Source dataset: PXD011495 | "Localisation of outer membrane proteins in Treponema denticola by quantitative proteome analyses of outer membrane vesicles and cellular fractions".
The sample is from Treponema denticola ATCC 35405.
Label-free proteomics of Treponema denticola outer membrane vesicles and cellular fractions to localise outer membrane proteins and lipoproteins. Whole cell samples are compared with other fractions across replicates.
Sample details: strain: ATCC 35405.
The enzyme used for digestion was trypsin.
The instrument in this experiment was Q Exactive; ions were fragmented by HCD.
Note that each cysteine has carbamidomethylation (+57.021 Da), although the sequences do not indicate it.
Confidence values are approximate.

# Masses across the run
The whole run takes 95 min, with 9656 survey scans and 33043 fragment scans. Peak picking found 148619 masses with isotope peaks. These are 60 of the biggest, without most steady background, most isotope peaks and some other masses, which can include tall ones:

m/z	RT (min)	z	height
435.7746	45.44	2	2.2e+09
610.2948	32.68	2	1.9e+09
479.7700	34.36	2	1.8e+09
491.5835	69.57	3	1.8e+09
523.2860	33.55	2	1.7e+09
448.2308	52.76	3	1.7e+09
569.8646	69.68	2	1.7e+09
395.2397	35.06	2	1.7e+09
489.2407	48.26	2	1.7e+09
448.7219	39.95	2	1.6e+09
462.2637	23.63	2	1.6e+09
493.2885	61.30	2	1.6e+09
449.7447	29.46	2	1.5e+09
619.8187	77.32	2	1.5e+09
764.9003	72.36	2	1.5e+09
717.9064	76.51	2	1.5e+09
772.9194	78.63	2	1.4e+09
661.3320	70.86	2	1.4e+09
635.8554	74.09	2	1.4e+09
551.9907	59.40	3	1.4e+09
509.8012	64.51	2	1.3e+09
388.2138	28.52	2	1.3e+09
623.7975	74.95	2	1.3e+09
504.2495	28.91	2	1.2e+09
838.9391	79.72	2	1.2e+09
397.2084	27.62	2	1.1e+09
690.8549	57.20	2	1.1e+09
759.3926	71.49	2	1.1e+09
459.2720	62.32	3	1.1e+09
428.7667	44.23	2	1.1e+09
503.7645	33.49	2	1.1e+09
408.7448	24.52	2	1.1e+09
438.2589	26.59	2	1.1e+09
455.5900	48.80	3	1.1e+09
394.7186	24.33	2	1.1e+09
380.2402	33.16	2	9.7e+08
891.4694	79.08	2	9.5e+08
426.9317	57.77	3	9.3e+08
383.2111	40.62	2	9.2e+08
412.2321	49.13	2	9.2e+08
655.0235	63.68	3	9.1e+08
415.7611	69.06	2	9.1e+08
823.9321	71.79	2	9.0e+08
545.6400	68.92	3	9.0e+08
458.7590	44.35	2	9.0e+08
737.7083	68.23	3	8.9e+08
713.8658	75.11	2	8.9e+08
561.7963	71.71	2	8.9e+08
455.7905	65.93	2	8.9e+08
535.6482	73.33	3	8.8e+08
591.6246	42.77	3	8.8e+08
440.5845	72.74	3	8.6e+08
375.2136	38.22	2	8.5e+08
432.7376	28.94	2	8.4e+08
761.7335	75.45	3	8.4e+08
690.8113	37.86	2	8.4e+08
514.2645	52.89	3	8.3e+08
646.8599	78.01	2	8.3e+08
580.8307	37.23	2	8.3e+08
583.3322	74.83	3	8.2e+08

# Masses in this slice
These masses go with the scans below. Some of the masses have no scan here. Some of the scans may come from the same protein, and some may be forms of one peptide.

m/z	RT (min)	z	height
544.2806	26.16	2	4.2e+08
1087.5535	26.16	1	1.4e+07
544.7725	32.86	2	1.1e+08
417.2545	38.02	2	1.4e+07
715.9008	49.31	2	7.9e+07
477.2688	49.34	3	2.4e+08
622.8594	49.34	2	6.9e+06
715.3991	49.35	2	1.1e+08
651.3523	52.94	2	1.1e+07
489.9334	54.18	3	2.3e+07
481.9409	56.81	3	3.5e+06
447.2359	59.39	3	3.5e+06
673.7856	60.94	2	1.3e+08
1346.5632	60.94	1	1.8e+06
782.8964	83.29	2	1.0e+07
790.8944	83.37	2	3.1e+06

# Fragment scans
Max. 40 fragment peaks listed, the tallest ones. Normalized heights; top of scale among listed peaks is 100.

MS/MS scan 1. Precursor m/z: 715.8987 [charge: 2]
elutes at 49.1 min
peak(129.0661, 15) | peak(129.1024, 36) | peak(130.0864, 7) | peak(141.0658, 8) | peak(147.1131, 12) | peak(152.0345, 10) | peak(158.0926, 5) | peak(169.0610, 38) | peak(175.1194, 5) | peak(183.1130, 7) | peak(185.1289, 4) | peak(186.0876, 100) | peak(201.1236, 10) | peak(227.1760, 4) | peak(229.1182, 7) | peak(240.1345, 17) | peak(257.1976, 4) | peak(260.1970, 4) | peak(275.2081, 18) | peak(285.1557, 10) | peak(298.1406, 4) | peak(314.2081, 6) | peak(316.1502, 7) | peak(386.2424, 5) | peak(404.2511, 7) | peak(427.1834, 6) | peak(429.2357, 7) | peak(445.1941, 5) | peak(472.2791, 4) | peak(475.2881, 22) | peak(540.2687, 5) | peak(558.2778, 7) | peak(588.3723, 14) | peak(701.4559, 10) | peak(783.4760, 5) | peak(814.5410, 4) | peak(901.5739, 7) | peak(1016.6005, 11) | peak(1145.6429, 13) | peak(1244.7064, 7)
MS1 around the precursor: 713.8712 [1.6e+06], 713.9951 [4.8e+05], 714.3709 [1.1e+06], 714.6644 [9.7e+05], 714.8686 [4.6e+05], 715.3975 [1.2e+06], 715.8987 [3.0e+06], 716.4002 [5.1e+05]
Possible sequences:
  GQVEDSLLIAEKK isolated at M+1 [99%]
Source protein: Peptide ABC transporter, peptide-binding protein OppA (oppA, Q73NT1)
Interpreted peaks:
| m/z | ion |
|---|---|
| 186.0876 | b2 |
| 169.0610 | b2-NH3 |
| 129.1024 | y1-H2O |
| 475.2881 | y4 |
| 275.2081 | y2 |
| 588.3723 | y5 |
| 1145.6429 | y10 |
| 147.1131 | y1 |
| 1016.6005 | y9 |
| 201.1236 | int(SL) |
| 285.1557 | b3 |
| 701.4559 | y6 |
| 901.5739 | y8 |
| 183.1130 | int(SL-H2O) |
| 429.2357 | int(DSLL) |
| 130.0864 | y1-NH3 |
| 404.2511 | y3 |
| 1244.7064 | y11 |
| 316.1502 | int(DSL) |
| 229.1182 | int(VE) |
| 314.2081 | int(SLL) |
| 386.2424 | y3-H2O |
| 445.1941 | int(EDSL) |
| 158.0926 | a2 |
| 298.1406 | int(DSL-H2O) |
| 227.1760 | int(LL) |
| 814.5410 | y7 |
| 257.1976 | y2-H2O |
| 185.1289 | int(IA) |

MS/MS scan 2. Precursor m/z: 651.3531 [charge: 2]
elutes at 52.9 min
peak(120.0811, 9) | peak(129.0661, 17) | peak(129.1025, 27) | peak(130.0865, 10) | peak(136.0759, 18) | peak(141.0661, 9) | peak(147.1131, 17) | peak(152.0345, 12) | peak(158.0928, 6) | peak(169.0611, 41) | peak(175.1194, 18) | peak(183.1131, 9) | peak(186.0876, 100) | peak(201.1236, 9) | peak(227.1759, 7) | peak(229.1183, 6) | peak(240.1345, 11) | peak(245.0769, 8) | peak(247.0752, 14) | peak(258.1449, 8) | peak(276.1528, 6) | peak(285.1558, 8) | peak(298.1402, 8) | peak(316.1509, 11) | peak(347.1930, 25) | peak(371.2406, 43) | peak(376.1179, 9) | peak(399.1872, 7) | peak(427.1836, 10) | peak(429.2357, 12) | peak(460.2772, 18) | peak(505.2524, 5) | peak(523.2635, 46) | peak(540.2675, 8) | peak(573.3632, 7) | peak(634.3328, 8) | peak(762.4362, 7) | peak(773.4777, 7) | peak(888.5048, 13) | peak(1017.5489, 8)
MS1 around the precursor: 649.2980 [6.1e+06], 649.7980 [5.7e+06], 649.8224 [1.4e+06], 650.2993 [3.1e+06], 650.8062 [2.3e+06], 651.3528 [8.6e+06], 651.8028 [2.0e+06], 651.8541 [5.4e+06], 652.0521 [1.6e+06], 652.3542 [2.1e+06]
Possible sequences:
  GQVEDSLLIAEK [99%]
Source protein: Peptide ABC transporter, peptide-binding protein OppA (oppA, Q73NT1)
Interpreted peaks:
| m/z | ion |
|---|---|
| 186.0876 | b2 |
| 169.0611 | b2-NH3 |
| 129.1025 | y1-H2O |
| 347.1930 | y3 |
| 460.2772 | y4 |
| 147.1131 | y1 |
| 888.5048 | y8 |
| 429.2357 | int(DSLL) |
| 316.1509 | int(DSL) |
| 130.0865 | y1-NH3 |
| 201.1236 | int(SL) |
| 183.1131 | int(SL-H2O) |
| 285.1558 | b3 |
| 1017.5489 | y9 |
| 245.0769 | int(ED) |
| 258.1449 | y2-H2O |
| 298.1402 | int(DSL-H2O) |
| 573.3632 | y5 |
| 773.4777 | y7 |
| 227.1759 | int(LL) |
| 276.1528 | y2 |
| 158.0928 | a2 |
| 229.1183 | int(VE) |

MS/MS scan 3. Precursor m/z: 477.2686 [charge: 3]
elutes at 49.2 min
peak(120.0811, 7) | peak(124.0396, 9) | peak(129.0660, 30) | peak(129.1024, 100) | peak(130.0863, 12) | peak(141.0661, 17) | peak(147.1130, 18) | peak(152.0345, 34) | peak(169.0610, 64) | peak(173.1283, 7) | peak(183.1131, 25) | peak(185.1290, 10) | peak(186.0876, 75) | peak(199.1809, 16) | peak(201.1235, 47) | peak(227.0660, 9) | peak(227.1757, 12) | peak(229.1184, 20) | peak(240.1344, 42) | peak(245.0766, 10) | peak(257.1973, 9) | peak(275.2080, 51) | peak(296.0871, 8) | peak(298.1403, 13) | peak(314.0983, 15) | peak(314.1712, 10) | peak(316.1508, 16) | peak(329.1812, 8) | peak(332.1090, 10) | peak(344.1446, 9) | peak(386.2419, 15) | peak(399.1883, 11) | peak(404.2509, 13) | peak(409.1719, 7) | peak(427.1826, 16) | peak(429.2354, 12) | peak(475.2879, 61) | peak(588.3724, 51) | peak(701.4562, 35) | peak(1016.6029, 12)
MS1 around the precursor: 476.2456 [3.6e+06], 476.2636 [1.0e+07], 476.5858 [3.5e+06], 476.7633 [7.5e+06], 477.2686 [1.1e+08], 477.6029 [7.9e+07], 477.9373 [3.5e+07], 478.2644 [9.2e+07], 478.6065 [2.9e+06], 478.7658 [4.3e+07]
Against scan 2, the neutral mass is about 128.09 Da heavier. The peaks in common include scan 2's b2 and y1. Shifted by that mass: that scan's y2 to 404.2509 (y3 here), y3 to 475.2879 (y4 here), y4 to 588.3724 (y5 here), y5 to 701.4562 (y6 here), y8 to 1016.6029 (y9 here).
Possible sequences:
  GQVEDSLLIAEKK [99%]
Source protein: Peptide ABC transporter, peptide-binding protein OppA (oppA, Q73NT1)
Interpreted peaks:
| m/z | ion |
|---|---|
| 129.1024 | y1-H2O |
| 186.0876 | b2 |
| 169.0610 | b2-NH3 |
| 475.2879 | y4 |
| 588.3724 | y5 |
| 275.2080 | y2 |
| 201.1235 | int(SL) |
| 701.4562 | y6 |
| 183.1131 | int(SL-H2O) |
| 229.1184 | int(VE) |
| 147.1130 | y1 |
| 199.1809 | int(LL-CO) |
| 316.1508 | int(DSL) |
| 386.2419 | y3-H2O |
| 314.0983 | int(EDS-H2O) |
| 298.1403 | int(DSL-H2O) |
| 404.2509 | y3 |
| 130.0863 | y1-NH3 |
| 1016.6029 | y9 |
| 227.1757 | int(LL) |
| 429.2354 | int(DSLL) |
| 245.0766 | int(ED) |
| 314.1712 | int(IAE) |
| 185.1290 | int(IA) |
| 332.1090 | int(EDS) |
| 227.0660 | int(ED-H2O) |
| 344.1446 | int(VED) |
| 257.1973 | y2-H2O |
| 329.1812 | int(AEK) |
| 173.1283 | int(SL-CO) |

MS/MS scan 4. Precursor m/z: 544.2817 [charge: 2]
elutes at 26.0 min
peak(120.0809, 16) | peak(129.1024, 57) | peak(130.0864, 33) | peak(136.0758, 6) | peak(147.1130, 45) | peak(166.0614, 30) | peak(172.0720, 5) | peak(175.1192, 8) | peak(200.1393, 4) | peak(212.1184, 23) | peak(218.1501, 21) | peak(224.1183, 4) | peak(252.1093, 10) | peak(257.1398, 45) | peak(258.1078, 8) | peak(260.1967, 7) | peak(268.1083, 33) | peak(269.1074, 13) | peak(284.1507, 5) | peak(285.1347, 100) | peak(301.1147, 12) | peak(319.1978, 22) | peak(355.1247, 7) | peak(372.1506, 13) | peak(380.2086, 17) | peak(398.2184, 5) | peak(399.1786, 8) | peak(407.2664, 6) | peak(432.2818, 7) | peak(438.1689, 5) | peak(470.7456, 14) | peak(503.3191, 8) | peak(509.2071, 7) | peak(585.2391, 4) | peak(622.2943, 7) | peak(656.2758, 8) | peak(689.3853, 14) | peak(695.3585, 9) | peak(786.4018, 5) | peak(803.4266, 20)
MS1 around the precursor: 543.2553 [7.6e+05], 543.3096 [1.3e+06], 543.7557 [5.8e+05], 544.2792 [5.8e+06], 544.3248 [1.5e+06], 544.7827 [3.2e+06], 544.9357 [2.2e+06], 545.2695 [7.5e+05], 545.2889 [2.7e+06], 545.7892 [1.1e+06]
Possible sequences:
  FHNGEALTAK [99%]
Source protein: Peptide ABC transporter, peptide-binding protein OppA (oppA, Q73NT1)
Interpreted peaks:
| m/z | ion |
|---|---|
| 285.1347 | b2 |
| 129.1024 | y1-H2O |
| 257.1398 | a2 |
| 147.1130 | y1 |
| 130.0864 | y1-NH3 |
| 319.1978 | y3 |
| 218.1501 | y2 |
| 803.4266 | y8 |
| 120.0809 | Imm-F |
| 689.3853 | y7 |
| 470.7456 | y9++ |
| 372.1506 | int(NGEA) |
| 301.1147 | int(NGE) |
| 252.1093 | int(HN) |
| 656.2758 | b6 |
| 399.1786 | b3 |
| 503.3191 | y5 |
| 258.1078 | int(GEA) |
| 432.2818 | y4 |
| 172.0720 | int(NG) |
| 786.4018 | y8-NH3 |
| 585.2391 | b5 |
| 200.1393 | y2-H2O |

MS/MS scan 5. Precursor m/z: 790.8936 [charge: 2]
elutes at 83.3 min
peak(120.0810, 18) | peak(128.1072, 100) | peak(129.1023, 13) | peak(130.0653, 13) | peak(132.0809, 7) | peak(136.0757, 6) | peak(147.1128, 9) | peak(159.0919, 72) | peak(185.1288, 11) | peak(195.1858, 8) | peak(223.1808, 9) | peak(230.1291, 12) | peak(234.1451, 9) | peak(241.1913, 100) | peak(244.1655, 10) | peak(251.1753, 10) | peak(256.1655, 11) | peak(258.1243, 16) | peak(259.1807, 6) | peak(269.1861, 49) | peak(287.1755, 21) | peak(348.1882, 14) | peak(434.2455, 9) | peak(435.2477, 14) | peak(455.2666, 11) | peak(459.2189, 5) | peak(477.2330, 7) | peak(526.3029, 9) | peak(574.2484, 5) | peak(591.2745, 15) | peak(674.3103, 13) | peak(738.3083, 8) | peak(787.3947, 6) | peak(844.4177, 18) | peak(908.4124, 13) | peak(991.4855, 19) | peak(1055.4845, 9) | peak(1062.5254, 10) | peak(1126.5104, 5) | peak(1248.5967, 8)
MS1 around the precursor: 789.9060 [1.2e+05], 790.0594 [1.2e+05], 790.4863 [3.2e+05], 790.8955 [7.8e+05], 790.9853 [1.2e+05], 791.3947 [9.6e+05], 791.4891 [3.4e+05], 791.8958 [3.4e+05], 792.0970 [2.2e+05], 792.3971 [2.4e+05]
Possible sequences:
  [+42.0106]-LIWAFGLM[+15.9949]NENSK [85%]
Source protein: Peptide ABC transporter, peptide-binding protein OppA (oppA, Q73NT1)
Interpreted peaks:
| m/z | ion |
|---|---|
| 128.1072 | a1 |
| 241.1913 | a2 |
| 159.0919 | Imm-W |
| 269.1861 | b2 |
| 991.4855 | y9-CH4SO |
| 120.0810 | Imm-F |
| 844.4177 | y8-CH4SO |
| 258.1243 | int(WA) |
| 591.2745 | y5 |
| 348.1882 | y3 |
| 129.1023 | y1-H2O |
| 908.4124 | y8 |
| 674.3103 | y6-CH4SO |
| 230.1291 | int(WA-CO) |
| 455.2666 | b3 |
| 251.1753 | b2-H2O |
| 1062.5254 | y10-CH4SO |
| 526.3029 | b4 |
| 147.1128 | y1 |
| 234.1451 | y2 |
| 1055.4845 | y9 |
| 738.3083 | y6 |
| 1248.5967 | y11-CH4SO |
| 477.2330 | y4 |
| 787.3947 | y7-CH4SO |
| 459.2189 | y4-H2O |
| 574.2484 | y5-NH3 |

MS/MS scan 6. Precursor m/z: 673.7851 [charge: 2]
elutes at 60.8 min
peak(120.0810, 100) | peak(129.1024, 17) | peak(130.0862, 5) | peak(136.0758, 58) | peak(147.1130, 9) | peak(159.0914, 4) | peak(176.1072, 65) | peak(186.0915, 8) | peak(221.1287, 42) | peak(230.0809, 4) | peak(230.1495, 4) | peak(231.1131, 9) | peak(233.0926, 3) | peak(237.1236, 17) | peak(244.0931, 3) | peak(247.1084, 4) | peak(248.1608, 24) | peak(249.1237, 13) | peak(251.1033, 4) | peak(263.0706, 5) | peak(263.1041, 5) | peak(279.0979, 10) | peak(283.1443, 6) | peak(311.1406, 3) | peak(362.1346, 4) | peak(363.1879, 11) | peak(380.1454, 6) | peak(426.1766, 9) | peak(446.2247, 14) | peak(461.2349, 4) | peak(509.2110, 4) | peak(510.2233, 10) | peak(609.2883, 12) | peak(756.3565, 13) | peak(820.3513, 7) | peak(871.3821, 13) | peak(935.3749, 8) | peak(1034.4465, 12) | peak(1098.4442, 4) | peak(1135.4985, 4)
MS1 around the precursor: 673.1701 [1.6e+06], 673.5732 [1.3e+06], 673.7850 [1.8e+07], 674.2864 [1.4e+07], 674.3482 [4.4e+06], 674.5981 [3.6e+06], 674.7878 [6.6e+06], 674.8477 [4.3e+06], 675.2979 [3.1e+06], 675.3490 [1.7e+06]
Possible sequences:
  FTYDFYM[+15.9949]DTK [99%]
Source protein: Peptide ABC transporter, peptide-binding protein OppA (oppA, Q73NT1)
Interpreted peaks:
| m/z | ion |
|---|---|
| 120.0810 | Imm-F |
| 136.0758 | Imm-Y |
| 221.1287 | a2 |
| 248.1608 | y2 |
| 129.1024 | y1-H2O |
| 446.2247 | y4-CH4SO |
| 871.3821 | y7-CH4SO |
| 756.3565 | y6-CH4SO |
| 249.1237 | b2 |
| 1034.4465 | y8-CH4SO |
| 609.2883 | y5-CH4SO |
| 363.1879 | y3 |
| 279.0979 | int(YD) |
| 510.2233 | y4 |
| 231.1131 | b2-H2O |
| 147.1130 | y1 |
| 935.3749 | y7 |
| 820.3513 | y6 |
| 380.1454 | int(TYD) |
| 283.1443 | int(FY-CO) |
| 263.1041 | int(DF) |
| 130.0862 | y1-NH3 |
| 263.0706 | int(M[+15.9949]D) |
| 1135.4985 | y9-CH4SO |
| 251.1033 | int(YD-CO) |
| 230.1495 | y2-H2O |
| 362.1346 | int(TYD-H2O) |
| 1098.4442 | y8 |
| 311.1406 | int(FY) |

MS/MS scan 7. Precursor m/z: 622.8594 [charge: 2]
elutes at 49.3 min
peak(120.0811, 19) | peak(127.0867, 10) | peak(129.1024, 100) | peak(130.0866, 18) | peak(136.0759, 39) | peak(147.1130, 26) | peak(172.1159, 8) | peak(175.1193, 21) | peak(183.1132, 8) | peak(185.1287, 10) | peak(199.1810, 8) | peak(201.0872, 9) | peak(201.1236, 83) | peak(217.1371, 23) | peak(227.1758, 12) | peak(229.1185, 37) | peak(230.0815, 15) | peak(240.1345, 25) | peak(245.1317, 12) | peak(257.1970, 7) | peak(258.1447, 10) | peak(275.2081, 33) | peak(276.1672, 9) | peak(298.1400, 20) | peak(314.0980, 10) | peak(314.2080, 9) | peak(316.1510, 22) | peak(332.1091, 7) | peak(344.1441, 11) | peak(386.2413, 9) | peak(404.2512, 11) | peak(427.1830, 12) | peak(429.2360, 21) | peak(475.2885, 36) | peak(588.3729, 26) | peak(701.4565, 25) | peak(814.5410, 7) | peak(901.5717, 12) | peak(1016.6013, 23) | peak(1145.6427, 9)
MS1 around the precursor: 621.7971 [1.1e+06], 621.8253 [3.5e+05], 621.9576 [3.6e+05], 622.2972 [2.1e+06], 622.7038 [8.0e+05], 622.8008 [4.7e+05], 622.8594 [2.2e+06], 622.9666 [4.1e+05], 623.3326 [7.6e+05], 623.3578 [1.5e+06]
Against scan 3, this peptide measures about 185.08 Da lighter. The two peak together, so the shorter may have broken off the longer in the ion source. Recurring here: scan 3's y1, y2, y3, y4, y5, y6 and y9.
Possible sequences:
  VEDSLLIAEKK [99%]
Source protein: Peptide ABC transporter, peptide-binding protein OppA (oppA, Q73NT1)
Interpreted peaks:
| m/z | ion |
|---|---|
| 129.1024 | y1-H2O |
| 201.1236 | a2 |
| 229.1185 | b2 |
| 475.2885 | y4 |
| 275.2081 | y2 |
| 147.1130 | y1 |
| 588.3729 | y5 |
| 701.4565 | y6 |
| 240.1345 | int(EK-H2O) |
| 1016.6013 | y9 |
| 316.1510 | a3 |
| 429.2360 | int(DSLL) |
| 130.0866 | y1-NH3 |
| 227.1758 | int(LL) |
| 901.5717 | y8 |
| 404.2512 | y3 |
| 344.1441 | b3 |
| 258.1447 | int(EK) |
| 314.0980 | int(EDS-H2O) |
| 185.1287 | int(IA) |
| 201.0872 | int(AE) |
| 386.2413 | y3-H2O |
| 1145.6427 | y10 |
| 314.2080 | int(SLL) |
| 199.1810 | int(LL-CO) |
| 814.5410 | y7 |
| 332.1091 | int(EDS) |
| 257.1970 | y2-H2O |

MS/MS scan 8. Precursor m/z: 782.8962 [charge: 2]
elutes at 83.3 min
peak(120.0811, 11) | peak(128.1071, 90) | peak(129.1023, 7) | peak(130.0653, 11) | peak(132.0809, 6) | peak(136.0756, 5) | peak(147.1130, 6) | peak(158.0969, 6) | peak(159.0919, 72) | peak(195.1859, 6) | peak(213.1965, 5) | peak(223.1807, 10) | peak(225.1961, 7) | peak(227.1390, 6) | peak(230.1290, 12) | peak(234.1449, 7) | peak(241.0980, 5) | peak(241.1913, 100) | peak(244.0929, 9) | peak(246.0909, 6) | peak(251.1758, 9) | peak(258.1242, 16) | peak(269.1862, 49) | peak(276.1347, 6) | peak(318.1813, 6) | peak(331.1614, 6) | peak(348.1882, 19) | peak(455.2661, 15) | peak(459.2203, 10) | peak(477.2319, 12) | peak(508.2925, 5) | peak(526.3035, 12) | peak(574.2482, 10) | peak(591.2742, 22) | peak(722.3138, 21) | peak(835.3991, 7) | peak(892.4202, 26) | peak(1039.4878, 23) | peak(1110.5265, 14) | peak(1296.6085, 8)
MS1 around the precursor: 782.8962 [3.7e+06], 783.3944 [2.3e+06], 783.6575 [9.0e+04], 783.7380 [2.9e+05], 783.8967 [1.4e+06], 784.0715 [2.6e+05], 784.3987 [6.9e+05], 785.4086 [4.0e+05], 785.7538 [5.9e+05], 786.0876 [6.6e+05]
Compared with scan 5, this peptide measures about 15.99 Da lighter. Recurring here: that scan's b2, b3, b4, y1, y2, y3, y4 and y5. Shifted by that mass: scan 5's y6 to 722.3138, y8 to 892.4202, y9 to 1039.4878.
Possible sequences:
  [+42.0106]-LIWAFGLMNENSK [85%]
Source protein: Peptide ABC transporter, peptide-binding protein OppA (oppA, Q73NT1)
Interpreted peaks:
| m/z | ion |
|---|---|
| 241.1913 | a2 |
| 128.1071 | a1 |
| 159.0919 | Imm-W |
| 269.1862 | b2 |
| 892.4202 | y8 |
| 1039.4878 | y9 |
| 591.2742 | y5 |
| 722.3138 | y6 |
| 348.1882 | y3 |
| 258.1242 | int(WA) |
| 455.2661 | b3 |
| 1110.5265 | y10 |
| 526.3035 | b4 |
| 230.1290 | int(WA-CO) |
| 477.2319 | y4 |
| 120.0811 | Imm-F |
| 459.2203 | y4-H2O |
| 574.2482 | y5-NH3 |
| 251.1758 | b2-H2O |
| 244.0929 | int(NE) |
| 1296.6085 | y11 |
| 129.1023 | y1-H2O |
| 234.1449 | y2 |
| 835.3991 | y7 |
| 147.1130 | y1 |
| 331.1614 | y3-NH3 |
| 318.1813 | int(FGL) |
| 246.0909 | int(MN) |
| 276.1347 | int(AFG) |
| 508.2925 | b4-H2O |

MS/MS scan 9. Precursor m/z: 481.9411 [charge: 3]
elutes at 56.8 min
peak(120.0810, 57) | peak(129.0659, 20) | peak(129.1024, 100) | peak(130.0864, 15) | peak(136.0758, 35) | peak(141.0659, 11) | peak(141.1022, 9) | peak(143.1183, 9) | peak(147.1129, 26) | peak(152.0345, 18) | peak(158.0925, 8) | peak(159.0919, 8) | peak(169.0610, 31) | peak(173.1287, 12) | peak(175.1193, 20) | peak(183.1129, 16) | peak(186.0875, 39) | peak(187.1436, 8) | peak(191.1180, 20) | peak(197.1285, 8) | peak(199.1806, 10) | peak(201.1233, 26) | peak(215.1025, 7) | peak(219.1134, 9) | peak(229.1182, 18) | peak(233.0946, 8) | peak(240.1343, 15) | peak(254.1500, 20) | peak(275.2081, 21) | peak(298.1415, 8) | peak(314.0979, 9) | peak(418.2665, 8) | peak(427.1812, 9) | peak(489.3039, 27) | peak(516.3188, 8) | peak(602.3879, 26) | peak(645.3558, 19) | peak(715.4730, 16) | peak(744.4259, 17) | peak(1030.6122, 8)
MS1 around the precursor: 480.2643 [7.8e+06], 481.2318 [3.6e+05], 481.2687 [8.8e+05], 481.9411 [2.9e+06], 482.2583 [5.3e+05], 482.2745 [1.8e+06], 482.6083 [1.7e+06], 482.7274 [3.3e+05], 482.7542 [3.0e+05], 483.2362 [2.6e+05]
Against scan 3, the neutral mass is about 14.02 Da heavier. The peaks in common include that scan's b2, y1 and y2. Shifted by that mass: scan 3's y3 to 418.2665, y4 to 489.3039, y5 to 602.3879, y6 to 715.4730, y9 to 1030.6122.
Possible sequences:
  GQVEDSLLIAE[+14.0157]KK [90%]
Source protein: Peptide ABC transporter, peptide-binding protein OppA (oppA, Q73NT1)
Interpreted peaks:
| m/z | ion |
|---|---|
| 129.1024 | y1-H2O |
| 186.0875 | b2 |
| 169.0610 | b2-NH3 |
| 489.3039 | y4 |
| 602.3879 | y5 |
| 147.1129 | y1 |
| 201.1233 | y3-NH3++ |
| 275.2081 | y2 |
| 715.4730 | y6 |
| 130.0864 | y1-NH3 |
| 418.2665 | y3 |
| 158.0925 | a2 |
| 1030.6122 | y9 |

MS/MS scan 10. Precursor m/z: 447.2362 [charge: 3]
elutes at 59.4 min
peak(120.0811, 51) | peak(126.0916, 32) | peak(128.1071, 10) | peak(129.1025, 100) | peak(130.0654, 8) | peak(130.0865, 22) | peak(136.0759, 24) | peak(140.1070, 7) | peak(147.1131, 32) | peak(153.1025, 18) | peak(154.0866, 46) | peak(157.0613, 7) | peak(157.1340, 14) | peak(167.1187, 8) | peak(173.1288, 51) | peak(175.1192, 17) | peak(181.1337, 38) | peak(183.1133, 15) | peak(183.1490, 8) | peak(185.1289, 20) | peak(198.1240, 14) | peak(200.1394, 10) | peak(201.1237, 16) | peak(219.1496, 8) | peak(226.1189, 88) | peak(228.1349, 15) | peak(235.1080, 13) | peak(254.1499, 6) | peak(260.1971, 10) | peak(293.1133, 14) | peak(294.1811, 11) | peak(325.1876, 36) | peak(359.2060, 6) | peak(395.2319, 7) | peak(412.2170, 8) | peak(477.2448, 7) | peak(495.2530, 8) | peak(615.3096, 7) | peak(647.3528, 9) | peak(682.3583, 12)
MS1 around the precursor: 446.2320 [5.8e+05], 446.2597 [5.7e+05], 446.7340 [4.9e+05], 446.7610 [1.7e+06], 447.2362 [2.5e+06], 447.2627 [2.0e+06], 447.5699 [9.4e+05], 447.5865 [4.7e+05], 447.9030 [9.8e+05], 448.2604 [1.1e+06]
Possible sequences:
  VSDDLKTWTFK [90%]
Source protein: Peptide ABC transporter, peptide-binding protein OppA (oppA, Q73NT1)
Interpreted peaks:
| m/z | ion |
|---|---|
| 129.1025 | y1-H2O |
| 120.0811 | Imm-F |
| 147.1131 | y1 |
| 130.0865 | y1-NH3 |
| 682.3583 | y5 |
| 294.1811 | y2 |
| 395.2319 | y3 |

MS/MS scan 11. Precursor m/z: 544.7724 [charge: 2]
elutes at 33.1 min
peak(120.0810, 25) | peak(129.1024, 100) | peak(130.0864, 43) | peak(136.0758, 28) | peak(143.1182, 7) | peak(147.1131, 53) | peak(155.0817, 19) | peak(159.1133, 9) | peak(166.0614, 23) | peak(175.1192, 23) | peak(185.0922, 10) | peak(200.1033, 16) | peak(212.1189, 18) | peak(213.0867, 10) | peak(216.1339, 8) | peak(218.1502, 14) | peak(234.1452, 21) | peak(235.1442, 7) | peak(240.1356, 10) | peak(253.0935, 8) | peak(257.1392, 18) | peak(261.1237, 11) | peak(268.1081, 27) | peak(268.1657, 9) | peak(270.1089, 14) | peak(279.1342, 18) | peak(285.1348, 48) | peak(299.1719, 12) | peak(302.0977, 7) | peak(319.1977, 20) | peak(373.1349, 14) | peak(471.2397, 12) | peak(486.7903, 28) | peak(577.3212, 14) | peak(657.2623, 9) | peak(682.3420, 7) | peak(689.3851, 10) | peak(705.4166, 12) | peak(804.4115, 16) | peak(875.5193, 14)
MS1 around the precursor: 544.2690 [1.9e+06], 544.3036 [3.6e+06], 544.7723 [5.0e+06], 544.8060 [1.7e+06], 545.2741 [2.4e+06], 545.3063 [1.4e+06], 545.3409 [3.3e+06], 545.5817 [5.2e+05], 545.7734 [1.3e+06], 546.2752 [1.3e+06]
Compared with scan 4, this peptide measures about 0.98 Da heavier. The peaks in common include that scan's b2, y1, y2, y3 and y7. Shifted by that mass, divided by the ion's charge: scan 4's b6 to 657.2623, y8 to 804.4115, y9++ to 471.2397.
Possible sequences:
  FHN[+0.9840]GEALTAK [99%]
Source protein: Peptide ABC transporter, peptide-binding protein OppA (oppA, Q73NT1)
Interpreted peaks:
| m/z | ion |
|---|---|
| 129.1024 | y1-H2O |
| 147.1131 | y1 |
| 285.1348 | b2 |
| 130.0864 | y1-NH3 |
| 120.0810 | Imm-F |
| 319.1977 | y3 |
| 257.1392 | a2 |
| 804.4115 | y8 |
| 373.1349 | int(N[+0.9840]GEA) |
| 218.1502 | y2 |
| 471.2397 | y9++ |
| 689.3851 | y7 |
| 657.2623 | b6 |
| 302.0977 | int(N[+0.9840]GE) |

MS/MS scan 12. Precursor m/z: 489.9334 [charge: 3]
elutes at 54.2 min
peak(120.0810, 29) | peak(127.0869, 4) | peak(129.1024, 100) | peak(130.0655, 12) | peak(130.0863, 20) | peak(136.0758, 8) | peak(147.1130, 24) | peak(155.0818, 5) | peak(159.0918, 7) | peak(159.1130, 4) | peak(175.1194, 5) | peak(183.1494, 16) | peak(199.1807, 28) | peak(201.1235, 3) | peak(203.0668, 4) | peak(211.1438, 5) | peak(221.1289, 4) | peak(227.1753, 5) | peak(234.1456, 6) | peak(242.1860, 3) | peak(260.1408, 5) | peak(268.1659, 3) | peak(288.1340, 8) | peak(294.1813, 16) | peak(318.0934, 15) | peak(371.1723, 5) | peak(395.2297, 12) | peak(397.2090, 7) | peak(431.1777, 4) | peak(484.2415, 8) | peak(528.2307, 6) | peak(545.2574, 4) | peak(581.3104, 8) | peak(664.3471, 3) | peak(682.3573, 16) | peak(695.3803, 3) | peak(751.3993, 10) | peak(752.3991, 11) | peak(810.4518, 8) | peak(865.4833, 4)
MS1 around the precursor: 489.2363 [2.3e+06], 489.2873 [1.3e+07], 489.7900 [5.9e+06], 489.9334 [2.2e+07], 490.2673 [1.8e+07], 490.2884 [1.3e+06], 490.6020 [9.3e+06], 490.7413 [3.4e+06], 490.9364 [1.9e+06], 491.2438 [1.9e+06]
Compared with scan 10, the neutral mass is about 128.09 Da heavier. The peaks in common include scan 10's y1, y2, y3 and y5.
Possible sequences:
  KVSDDLKTWTFK [99%]
Source protein: Peptide ABC transporter, peptide-binding protein OppA (oppA, Q73NT1)
Interpreted peaks:
| m/z | ion |
|---|---|
| 129.1024 | y1-H2O |
| 120.0810 | Imm-F |
| 147.1130 | y1 |
| 130.0863 | y1-NH3 |
| 682.3573 | y5 |
| 294.1813 | y2 |
| 318.0934 | int(SDD) |
| 395.2297 | y3 |
| 581.3104 | y4 |
| 810.4518 | y6 |
| 159.0918 | Imm-W |
| 528.2307 | b5-NH3 |
| 211.1438 | b2-NH3 |
| 545.2574 | b5 |
| 431.1777 | int(SDDL) |
| 664.3471 | y5-H2O |

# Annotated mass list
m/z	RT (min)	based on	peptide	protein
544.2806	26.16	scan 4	FHNGEALTAK	oppA
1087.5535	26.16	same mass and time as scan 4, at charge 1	FHNGEALTAK	oppA
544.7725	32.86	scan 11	FHN[+0.9840]GEALTAK	oppA
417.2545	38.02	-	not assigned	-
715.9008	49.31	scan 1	GQVEDSLLIAEKK isolated at M+1	oppA
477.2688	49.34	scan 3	GQVEDSLLIAEKK	oppA
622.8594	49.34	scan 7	VEDSLLIAEKK	oppA
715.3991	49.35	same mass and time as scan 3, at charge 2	GQVEDSLLIAEKK	oppA
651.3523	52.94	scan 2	GQVEDSLLIAEK	oppA
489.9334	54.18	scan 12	KVSDDLKTWTFK	oppA
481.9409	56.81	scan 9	GQVEDSLLIAE[+14.0157]KK	oppA
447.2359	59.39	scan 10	VSDDLKTWTFK	oppA
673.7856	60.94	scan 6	FTYDFYM[+15.9949]DTK	oppA
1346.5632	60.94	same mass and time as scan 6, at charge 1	FTYDFYM[+15.9949]DTK	oppA
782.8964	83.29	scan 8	[+42.0106]-LIWAFGLMNENSK	oppA
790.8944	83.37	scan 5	[+42.0106]-LIWAFGLM[+15.9949]NENSK	oppA

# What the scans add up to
- Scans 1, 2, 3, 4, 5, 6, 7, 8, 9, 10, 11 and 12: 8 peptides of Peptide ABC transporter, peptide-binding protein OppA (oppA, Q73NT1). These scans cover residues 61-97, 104-113 and 117-126 of its 591 residues.